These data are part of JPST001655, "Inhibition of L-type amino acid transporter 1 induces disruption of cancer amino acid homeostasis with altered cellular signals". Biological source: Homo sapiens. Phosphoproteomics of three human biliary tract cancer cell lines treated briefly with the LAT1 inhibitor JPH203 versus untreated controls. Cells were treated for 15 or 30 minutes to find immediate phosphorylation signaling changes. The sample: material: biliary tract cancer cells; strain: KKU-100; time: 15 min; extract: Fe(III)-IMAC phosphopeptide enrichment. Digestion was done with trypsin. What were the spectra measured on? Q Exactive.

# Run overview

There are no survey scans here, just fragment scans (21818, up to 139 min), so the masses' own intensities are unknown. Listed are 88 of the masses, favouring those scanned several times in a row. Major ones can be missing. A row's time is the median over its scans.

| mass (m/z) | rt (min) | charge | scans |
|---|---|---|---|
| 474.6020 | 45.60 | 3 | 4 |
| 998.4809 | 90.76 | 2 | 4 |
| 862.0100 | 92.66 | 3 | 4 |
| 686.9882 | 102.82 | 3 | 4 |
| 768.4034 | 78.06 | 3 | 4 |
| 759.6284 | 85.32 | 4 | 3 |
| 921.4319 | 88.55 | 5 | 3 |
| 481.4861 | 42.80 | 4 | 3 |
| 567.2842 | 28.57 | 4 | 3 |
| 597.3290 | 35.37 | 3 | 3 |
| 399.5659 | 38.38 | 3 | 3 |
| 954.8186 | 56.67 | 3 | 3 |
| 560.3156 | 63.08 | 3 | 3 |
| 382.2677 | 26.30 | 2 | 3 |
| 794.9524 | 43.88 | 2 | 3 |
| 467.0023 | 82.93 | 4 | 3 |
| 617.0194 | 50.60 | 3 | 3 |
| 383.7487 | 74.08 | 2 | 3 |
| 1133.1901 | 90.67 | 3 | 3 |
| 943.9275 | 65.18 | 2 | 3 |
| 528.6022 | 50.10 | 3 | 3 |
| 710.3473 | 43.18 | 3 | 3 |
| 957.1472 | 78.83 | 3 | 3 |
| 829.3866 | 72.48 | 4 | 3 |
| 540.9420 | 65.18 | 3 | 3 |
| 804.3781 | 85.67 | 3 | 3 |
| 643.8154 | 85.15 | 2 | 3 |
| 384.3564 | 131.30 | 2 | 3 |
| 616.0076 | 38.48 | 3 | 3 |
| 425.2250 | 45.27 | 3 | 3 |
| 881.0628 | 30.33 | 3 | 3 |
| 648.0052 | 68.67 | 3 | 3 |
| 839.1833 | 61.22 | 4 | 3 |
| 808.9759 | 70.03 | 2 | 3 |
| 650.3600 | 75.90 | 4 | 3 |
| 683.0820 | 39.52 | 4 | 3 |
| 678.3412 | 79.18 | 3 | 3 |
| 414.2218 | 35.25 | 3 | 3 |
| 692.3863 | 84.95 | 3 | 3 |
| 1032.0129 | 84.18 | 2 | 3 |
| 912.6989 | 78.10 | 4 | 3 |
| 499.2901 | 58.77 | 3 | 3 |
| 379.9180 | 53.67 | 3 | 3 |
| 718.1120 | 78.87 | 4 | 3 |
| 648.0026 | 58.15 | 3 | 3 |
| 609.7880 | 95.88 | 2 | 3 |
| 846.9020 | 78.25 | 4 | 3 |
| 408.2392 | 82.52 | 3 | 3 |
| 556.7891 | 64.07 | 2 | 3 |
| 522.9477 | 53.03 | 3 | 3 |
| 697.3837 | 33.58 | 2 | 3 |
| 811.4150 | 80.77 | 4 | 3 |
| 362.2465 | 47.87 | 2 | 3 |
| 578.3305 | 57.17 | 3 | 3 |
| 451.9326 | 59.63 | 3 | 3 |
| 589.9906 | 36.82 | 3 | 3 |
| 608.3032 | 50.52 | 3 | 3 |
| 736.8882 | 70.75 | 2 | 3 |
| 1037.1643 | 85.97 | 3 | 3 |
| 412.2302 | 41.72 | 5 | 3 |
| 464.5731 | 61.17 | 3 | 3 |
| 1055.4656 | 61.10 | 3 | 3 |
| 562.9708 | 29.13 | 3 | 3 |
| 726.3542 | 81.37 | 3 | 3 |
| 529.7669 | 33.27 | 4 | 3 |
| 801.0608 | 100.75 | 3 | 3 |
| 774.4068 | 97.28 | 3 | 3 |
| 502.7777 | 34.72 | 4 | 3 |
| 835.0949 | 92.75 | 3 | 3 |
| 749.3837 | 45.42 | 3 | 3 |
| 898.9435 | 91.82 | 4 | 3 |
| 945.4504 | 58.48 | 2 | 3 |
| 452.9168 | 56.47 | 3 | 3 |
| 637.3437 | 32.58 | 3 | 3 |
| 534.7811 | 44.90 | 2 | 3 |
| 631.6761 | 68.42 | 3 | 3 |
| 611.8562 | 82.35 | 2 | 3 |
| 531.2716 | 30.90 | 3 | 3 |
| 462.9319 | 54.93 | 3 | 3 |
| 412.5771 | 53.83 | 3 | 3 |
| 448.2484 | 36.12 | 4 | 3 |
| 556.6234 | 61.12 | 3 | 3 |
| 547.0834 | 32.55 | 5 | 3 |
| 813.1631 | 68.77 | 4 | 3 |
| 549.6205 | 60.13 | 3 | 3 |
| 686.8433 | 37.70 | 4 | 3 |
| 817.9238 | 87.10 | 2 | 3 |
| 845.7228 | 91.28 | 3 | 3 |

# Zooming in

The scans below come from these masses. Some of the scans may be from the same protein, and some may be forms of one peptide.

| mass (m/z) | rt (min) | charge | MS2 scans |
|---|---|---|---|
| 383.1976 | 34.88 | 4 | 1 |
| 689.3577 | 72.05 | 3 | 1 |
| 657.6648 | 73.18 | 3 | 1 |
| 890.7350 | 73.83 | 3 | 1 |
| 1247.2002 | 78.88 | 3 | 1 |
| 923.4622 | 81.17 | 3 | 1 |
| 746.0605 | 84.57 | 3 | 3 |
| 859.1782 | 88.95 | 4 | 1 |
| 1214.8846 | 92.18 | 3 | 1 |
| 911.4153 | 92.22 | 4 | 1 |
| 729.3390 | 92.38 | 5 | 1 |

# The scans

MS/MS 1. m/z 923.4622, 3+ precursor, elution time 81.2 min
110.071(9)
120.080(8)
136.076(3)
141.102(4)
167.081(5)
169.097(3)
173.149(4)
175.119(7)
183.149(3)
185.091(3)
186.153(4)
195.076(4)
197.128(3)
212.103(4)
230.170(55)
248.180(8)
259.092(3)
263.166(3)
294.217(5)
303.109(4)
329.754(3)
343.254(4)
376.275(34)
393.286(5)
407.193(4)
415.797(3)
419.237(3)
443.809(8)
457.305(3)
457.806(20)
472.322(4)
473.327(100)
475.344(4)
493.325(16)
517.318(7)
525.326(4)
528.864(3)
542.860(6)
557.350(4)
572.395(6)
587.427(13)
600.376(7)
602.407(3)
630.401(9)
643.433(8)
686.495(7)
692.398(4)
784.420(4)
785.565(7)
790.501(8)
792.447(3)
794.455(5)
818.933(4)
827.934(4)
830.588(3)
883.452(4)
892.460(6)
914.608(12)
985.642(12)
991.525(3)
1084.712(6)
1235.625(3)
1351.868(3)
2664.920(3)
What each peak is: 376.275 -> y1, 473.327 -> y2, 643.433 -> y4, 790.501 -> y5, 587.427 -> b1, 294.217 -> b1^2, 686.495 -> b2, 785.565 -> b3, 393.286 -> b3^2, 914.608 -> b4, 457.806 -> b4^2, 985.642 -> b5, 493.325 -> b5^2, 1084.712 -> b6, 542.860 -> b6^2, 692.398 -> b9-17^2, 120.080 -> imm. F, 230.170 -> whole tag
Suggested sequence: (tmt)-K(tmt)VVEAVNSDS(ph)DS(ph)EFGIPK(tmt), 45%; (tmt)-K(tmt)VVEAVNS(ph)DSDS(ph)EFGIPK(tmt), 35%; (tmt)-K(tmt)VVEAVNS(ph)DS(ph)DSEFGIPK(tmt), 20%
Same sequence; the site is what is uncertain.
From: DNA topoisomerase 2-beta (TOP2B, Q02880)

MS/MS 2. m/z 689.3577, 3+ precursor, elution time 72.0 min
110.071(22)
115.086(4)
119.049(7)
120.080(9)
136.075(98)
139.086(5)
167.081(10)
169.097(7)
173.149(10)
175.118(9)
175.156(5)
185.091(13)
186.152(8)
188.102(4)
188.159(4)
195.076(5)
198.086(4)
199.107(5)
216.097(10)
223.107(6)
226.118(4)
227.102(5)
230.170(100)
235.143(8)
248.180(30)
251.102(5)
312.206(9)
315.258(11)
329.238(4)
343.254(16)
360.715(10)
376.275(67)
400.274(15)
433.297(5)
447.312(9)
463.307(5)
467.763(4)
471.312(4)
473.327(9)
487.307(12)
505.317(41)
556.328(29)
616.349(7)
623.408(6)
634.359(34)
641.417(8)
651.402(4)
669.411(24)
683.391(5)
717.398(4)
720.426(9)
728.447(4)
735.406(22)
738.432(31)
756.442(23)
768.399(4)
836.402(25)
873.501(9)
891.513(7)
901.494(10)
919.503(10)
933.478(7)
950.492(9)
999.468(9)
What each peak is: 376.275 -> y1, 505.317 -> y2, 634.359 -> y3, 735.406 -> y4, 950.492 -> y6, 343.254 -> b1, 400.274 -> b2, 487.307 -> b3, 616.349 -> y3-18, 717.398 -> y4-18, 933.478 -> y6-17, 556.328 -> b4-98, 669.411 -> b5-98, 756.442 -> b6-98, 836.402 -> b6-18, 919.503 -> b7-98, 999.468 -> b7-18, 315.258 -> a1, 188.102 -> int. NT-28, 198.086 -> int. NT-18, 216.097 -> int. NT, 223.107 -> int. SY-28, 251.102 -> int. SY, 136.075 -> imm. Y, 230.170 -> whole tag
Suggested sequence: (tmt)-IGSS(ph)LSYVNTTEEK(tmt), 70%; (tmt)-IGS(ph)SLSYVNTTEEK(tmt), 15%
Same sequence; the site is what is uncertain.
From: Ubiquitin carboxyl-terminal hydrolase 32 (USP32, Q8NFA0)

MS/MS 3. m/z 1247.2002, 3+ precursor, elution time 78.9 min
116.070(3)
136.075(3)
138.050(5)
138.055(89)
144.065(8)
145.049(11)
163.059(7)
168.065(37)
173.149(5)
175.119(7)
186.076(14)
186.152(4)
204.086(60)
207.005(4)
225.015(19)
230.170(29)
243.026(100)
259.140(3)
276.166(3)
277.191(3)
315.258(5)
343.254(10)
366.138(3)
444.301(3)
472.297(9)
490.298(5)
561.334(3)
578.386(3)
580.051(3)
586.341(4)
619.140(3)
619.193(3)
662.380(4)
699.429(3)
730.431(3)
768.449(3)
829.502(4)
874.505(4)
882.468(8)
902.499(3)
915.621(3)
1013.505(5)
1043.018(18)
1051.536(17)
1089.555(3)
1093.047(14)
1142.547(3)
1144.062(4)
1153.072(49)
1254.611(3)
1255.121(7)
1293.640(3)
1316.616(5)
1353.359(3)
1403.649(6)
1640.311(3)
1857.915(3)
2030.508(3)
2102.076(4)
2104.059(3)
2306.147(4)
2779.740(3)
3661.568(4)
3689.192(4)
What each peak is: nothing assigned
Suggested sequence: no reliable match

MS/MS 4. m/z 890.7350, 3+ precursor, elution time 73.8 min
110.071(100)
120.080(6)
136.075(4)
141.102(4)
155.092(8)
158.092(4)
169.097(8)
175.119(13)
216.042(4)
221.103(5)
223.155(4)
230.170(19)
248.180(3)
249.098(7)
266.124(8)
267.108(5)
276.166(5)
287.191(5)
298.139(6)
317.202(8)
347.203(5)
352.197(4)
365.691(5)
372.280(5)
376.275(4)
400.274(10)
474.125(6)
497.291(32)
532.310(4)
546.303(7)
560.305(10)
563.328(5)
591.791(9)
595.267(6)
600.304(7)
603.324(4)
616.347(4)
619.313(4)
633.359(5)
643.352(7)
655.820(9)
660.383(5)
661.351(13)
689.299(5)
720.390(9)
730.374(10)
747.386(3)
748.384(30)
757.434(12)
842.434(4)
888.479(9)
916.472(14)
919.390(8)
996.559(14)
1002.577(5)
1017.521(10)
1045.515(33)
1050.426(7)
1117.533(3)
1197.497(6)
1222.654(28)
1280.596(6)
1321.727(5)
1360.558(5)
What each peak is: 175.119 -> y1, 276.166 -> y2, 347.203 -> y3, 689.299 -> y5, 919.390 -> y7, 1050.426 -> y8, 1197.497 -> y9, 1360.558 -> y10, 287.191 -> b1, 400.274 -> b2, 560.305 -> b3, 661.351 -> b4, 748.384 -> b5, 916.472 -> b7, 1045.515 -> b8, 591.791 -> b9^2, 655.820 -> b10^2, 158.092 -> y1-17, 730.374 -> b5-18, 372.280 -> a2, 532.310 -> a3, 633.359 -> a4, 720.390 -> a5, 888.479 -> a7, 1017.521 -> a8, 141.102 -> int. PA-28, 169.097 -> int. PA, 249.098 -> int. EH-18, 266.124 -> int. HQ, 267.108 -> int. EH, 298.139 -> int. PAE, 474.125 -> int. TEY(ph), 110.071 -> imm. H, 120.080 -> imm. F, 136.075 -> imm. Y, 216.042 -> imm. Y(ph), 230.170 -> whole tag
Suggested sequence: (tmt)-GLC(cam)TSPAEHQYFMTEY(ph)VATR, 99%
From: Mitogen-activated protein kinase 7 (MAPK7, Q13164)

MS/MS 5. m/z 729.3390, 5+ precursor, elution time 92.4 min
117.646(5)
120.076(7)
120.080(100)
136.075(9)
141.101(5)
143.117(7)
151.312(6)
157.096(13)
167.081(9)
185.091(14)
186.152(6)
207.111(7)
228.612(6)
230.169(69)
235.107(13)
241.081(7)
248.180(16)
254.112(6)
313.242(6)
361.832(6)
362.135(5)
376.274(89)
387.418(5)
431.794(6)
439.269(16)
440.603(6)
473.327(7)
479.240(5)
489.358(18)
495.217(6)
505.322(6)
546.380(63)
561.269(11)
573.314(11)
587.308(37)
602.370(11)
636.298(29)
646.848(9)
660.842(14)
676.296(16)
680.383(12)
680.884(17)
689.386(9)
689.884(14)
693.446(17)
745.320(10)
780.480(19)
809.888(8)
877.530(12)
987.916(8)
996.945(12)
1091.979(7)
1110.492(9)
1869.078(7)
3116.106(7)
What each peak is: 376.274 -> y1, 489.358 -> y2, 546.380 -> y3, 693.446 -> y4, 780.480 -> y5, 877.530 -> y6, 439.269 -> y6^2, 561.269 -> b3, 676.296 -> b4, 636.298 -> b7^2, 745.320 -> b5-98, 587.308 -> b7-98^2, 660.842 -> b8-98^2, 987.916 -> b13-98^2, 157.096 -> int. SP-28, 167.081 -> int. SP-18, 185.091 -> int. SP, 207.111 -> int. FS-28, 235.107 -> int. FS, 120.080 -> imm. F, 230.169 -> whole tag
Suggested sequence: (tmt)-SEDDS(ph)AK(tmt)FDS(ph)NEEDSASVFSPSFGLK(tmt), 55%; (tmt)-SEDDS(ph)AK(tmt)FDSNEEDSASVFS(ph)PSFGLK(tmt), 20%; (tmt)-SEDDS(ph)AK(tmt)FDSNEEDS(ph)ASVFSPSFGLK(tmt), 5%; (tmt)-SEDDS(ph)AK(tmt)FDSNEEDSAS(ph)VFSPSFGLK(tmt), 5%
Same sequence; the site is what is uncertain.
From: DNA topoisomerase 2-beta (TOP2B, Q02880)

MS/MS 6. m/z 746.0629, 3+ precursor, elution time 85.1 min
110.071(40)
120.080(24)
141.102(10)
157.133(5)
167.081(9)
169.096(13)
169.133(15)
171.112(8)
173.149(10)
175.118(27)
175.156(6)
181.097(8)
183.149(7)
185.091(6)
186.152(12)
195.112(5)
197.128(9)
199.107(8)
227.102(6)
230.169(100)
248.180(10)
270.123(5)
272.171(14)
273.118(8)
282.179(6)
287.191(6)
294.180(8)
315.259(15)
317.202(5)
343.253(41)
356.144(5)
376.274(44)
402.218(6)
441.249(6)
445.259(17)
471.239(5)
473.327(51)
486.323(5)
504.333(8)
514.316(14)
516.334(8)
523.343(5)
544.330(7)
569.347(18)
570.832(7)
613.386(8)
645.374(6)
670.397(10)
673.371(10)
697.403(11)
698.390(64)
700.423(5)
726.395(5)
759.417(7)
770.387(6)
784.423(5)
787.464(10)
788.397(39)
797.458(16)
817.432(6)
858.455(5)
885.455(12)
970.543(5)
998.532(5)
What each peak is: 376.274 -> y1, 473.327 -> y2, 317.202 -> b1, 445.259 -> b2, 544.330 -> b3, 673.371 -> b4, 788.397 -> b5, 885.455 -> b6, 998.532 -> b7, 613.386 -> y4-98, 700.423 -> y5-98, 570.832 -> y9-98^2, 770.387 -> b5-18, 516.334 -> a3, 645.374 -> a4, 970.543 -> a7, 294.180 -> int. PPV, 441.249 -> int. PPVF, 120.080 -> imm. F, 230.169 -> whole tag
Suggested sequence: (tmt)-SQVEDPLPPVFSGT(ph)PK(tmt), 80%; (tmt)-SQVEDPLPPVFS(ph)GTPK(tmt), 20%
Same sequence; the site is what is uncertain.
From: Mitogen-activated protein kinase 7 (MAPK7, Q13164)

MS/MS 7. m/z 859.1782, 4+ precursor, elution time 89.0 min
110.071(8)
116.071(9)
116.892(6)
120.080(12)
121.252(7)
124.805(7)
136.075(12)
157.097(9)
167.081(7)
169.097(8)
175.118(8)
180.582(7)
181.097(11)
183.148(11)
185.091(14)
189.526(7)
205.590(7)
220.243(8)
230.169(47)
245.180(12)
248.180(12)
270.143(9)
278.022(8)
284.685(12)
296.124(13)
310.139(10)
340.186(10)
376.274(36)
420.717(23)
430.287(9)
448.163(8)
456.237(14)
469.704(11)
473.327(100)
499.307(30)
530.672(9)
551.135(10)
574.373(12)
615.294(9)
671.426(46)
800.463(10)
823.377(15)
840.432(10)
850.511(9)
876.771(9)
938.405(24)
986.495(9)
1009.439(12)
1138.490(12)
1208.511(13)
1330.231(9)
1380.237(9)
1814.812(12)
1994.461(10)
What each peak is: 376.274 -> y1, 473.327 -> y2, 574.373 -> y3, 671.426 -> y4, 800.463 -> y5, 430.287 -> b2, 823.377 -> b5, 938.405 -> b6, 1009.439 -> b7, 1138.490 -> b8, 499.307 -> b3-98, 840.432 -> b6-98, 157.097 -> int. PS-28, 167.081 -> int. PS-18, 185.091 -> int. PS, 230.169 -> whole tag
Suggested sequence: (tmt)-SLS(ph)PEDAESLSVLSVPSPDTANQEPTPK(tmt), 90%
From: Microtubule-associated protein 1A (MAP1A, P78559)

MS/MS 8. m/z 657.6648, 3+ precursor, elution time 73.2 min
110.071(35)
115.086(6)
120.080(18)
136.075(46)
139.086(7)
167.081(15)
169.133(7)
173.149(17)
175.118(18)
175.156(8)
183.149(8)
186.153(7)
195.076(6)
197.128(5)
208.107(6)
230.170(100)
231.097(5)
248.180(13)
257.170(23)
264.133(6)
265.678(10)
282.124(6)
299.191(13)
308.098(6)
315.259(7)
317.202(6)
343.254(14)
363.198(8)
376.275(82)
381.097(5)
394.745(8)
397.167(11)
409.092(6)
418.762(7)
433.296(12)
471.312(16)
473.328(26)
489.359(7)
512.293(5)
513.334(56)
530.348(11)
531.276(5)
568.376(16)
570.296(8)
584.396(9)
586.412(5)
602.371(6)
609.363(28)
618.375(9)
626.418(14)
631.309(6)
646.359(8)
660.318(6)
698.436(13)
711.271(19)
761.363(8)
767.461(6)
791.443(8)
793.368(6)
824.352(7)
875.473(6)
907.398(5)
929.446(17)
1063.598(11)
What each peak is: 376.275 -> y1, 513.334 -> y2, 257.170 -> y2^2, 626.418 -> y3, 397.167 -> b1, 711.271 -> b4, 824.352 -> b5, 907.398 -> b6-18, 110.071 -> imm. H, 136.075 -> imm. Y, 230.170 -> whole tag
Suggested sequence: (tmt)-S(ph)PC(cam)GLTEQYLHK(tmt), 98%
From: Microtubule-associated protein 1A (MAP1A, P78559)

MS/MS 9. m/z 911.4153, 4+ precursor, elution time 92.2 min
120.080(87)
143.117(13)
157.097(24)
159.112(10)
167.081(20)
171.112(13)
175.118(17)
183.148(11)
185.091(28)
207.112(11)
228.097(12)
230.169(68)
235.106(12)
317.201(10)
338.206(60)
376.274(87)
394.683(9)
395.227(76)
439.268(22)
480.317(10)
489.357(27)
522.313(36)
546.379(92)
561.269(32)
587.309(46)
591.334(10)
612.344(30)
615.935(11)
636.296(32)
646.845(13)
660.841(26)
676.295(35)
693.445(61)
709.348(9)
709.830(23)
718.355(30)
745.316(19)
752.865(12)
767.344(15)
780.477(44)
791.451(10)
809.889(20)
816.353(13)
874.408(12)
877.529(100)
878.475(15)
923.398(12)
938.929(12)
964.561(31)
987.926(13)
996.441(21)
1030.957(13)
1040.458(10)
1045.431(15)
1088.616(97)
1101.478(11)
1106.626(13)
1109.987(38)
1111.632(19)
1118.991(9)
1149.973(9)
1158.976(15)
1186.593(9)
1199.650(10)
What each peak is: 376.274 -> y1, 489.357 -> y2, 546.379 -> y3, 693.445 -> y4, 780.477 -> y5, 877.529 -> y6, 439.268 -> y6^2, 964.561 -> y7, 1111.632 -> y8, 317.201 -> b1, 561.269 -> b3, 676.295 -> b4, 636.296 -> b7^2, 709.830 -> b8^2, 767.344 -> b9^2, 745.316 -> b5-98, 816.353 -> b6-98, 587.309 -> b7-98^2, 660.841 -> b8-98^2, 718.355 -> b9-98^2, 923.398 -> b12-98^2, 1045.431 -> b14-98^2, 143.117 -> int. GL-28, 157.097 -> int. SP-28, 167.081 -> int. SP-18, 171.112 -> int. GL, 185.091 -> int. SP, 207.112 -> int. FS-28, 235.106 -> int. FS, 120.080 -> imm. F, 230.169 -> whole tag
Suggested sequence: (tmt)-SEDDS(ph)AK(tmt)FDS(ph)NEEDSASVFSPSFGLK(tmt), 95%
From: DNA topoisomerase 2-beta (TOP2B, Q02880)

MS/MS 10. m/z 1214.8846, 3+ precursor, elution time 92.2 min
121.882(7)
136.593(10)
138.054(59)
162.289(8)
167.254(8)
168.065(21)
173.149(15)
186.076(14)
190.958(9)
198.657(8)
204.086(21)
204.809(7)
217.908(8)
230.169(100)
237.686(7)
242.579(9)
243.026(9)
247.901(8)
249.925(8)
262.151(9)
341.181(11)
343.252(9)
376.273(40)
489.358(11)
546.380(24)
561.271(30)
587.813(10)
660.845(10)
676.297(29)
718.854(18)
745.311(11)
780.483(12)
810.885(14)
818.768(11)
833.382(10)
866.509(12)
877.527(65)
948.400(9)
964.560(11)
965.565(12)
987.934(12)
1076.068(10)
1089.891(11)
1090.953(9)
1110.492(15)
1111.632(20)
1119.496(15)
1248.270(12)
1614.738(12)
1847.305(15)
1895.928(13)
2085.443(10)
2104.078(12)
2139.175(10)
The same neutral mass as scan 9, in a different charge state and at about the same time. Recurring here: that scan's b4, y1, y2, y3, y5, y6, y7 and y8.
What each peak is: 376.273 -> y1, 489.358 -> y2, 546.380 -> y3, 780.483 -> y5, 877.527 -> y6, 964.560 -> y7, 1111.632 -> y8, 561.271 -> b3, 676.297 -> b4, 1614.738 -> y25-98^2, 745.311 -> b5-98, 660.845 -> b8-98^2, 230.169 -> whole tag, 965.565 -> y7 M+1
Suggested sequence: (tmt)-SEDDS(ph)AK(tmt)FDS(ph)NEEDSASVFSPSFGLK(tmt), 55%; (tmt)-SEDDS(ph)AK(tmt)FDSNEEDS(ph)ASVFSPSFGLK(tmt), 20%; (tmt)-SEDDS(ph)AK(tmt)FDSNEEDSAS(ph)VFSPSFGLK(tmt), 20%
Same sequence; the site is what is uncertain.
From: DNA topoisomerase 2-beta (TOP2B, Q02880)

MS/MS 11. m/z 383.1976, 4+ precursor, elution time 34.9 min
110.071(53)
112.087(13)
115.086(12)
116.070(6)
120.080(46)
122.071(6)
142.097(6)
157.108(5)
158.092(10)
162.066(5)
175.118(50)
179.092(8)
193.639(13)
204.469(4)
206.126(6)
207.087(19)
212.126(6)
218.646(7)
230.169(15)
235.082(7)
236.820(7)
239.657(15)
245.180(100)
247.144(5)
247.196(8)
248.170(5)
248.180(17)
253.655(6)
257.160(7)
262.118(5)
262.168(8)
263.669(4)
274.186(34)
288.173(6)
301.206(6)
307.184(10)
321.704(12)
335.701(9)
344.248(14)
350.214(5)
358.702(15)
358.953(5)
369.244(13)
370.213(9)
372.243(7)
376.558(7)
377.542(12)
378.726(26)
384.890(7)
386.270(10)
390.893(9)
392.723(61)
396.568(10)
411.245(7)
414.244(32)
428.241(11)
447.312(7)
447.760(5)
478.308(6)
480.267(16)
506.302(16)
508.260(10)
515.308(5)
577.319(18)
What each peak is: 175.118 -> y1, 274.186 -> y2, 411.245 -> y3, 206.126 -> y3^2, 386.270 -> b1, 193.639 -> b1^2, 262.168 -> b2^2, 335.701 -> b3^2, 392.723 -> b4^2, 428.241 -> b5^2, 157.108 -> y1-18, 158.092 -> y1-17, 257.160 -> y2-17, 480.267 -> y4-98, 577.319 -> y5-98, 506.302 -> b2-17, 253.655 -> b2-17^2, 358.702 -> precursor-98^4, 262.118 -> int. FN, 110.071 -> imm. H, 112.087 -> imm. R-17, 120.080 -> imm. F, 230.169 -> whole tag, 358.953 -> precursor-98^4 M+1
Suggested sequence: (tmt)-RHFNAPS(ph)HVR, 99%
From: Ribosomal protein uL24-like (RPL26L1, Q9UNX3)

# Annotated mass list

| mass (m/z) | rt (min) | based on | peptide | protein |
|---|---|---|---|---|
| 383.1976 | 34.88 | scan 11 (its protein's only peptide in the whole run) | (tmt)-RHFNAPS(ph)HVR | RPL26L1 (rests on one peptide) |
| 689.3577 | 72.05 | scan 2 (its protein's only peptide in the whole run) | (tmt)-IGSS(ph)LSYVNTTEEK(tmt) (site uncertain) | USP32 (rests on one peptide) |
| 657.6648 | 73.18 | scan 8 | (tmt)-S(ph)PC(cam)GLTEQYLHK(tmt) | MAP1A |
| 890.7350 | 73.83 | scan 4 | (tmt)-GLC(cam)TSPAEHQYFMTEY(ph)VATR | MAPK7 |
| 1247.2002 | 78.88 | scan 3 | no label | - |
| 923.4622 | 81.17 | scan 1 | (tmt)-K(tmt)VVEAVNSDS(ph)DS(ph)EFGIPK(tmt) (site uncertain) | TOP2B |
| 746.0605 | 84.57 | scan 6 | (tmt)-SQVEDPLPPVFSGT(ph)PK(tmt) (site uncertain) | MAPK7 |
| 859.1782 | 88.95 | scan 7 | (tmt)-SLS(ph)PEDAESLSVLSVPSPDTANQEPTPK(tmt) | MAP1A |
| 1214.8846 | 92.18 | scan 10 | (tmt)-SEDDS(ph)AK(tmt)FDS(ph)NEEDSASVFSPSFGLK(tmt) (site uncertain) | TOP2B |
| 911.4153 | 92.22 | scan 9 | (tmt)-SEDDS(ph)AK(tmt)FDS(ph)NEEDSASVFSPSFGLK(tmt) | TOP2B |
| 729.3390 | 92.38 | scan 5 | (tmt)-SEDDS(ph)AK(tmt)FDS(ph)NEEDSASVFSPSFGLK(tmt) (site uncertain) | TOP2B |

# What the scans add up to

- Scans 1, 5, 9 and 10: 2 peptides of DNA topoisomerase 2-beta (TOP2B, Q02880). These scans cover residues 1457-1482 and 1515-1532 of its 1626 residues.
- Scans 4 and 6: 2 peptides of Mitogen-activated protein kinase 7 (MAPK7, Q13164). These scans cover residues 206-225 and 720-735 of its 816 residues.
- Scans 7 and 8: 2 peptides of Microtubule-associated protein 1A (MAP1A, P78559). These scans cover residues 1144-1183 of its 2803 residues.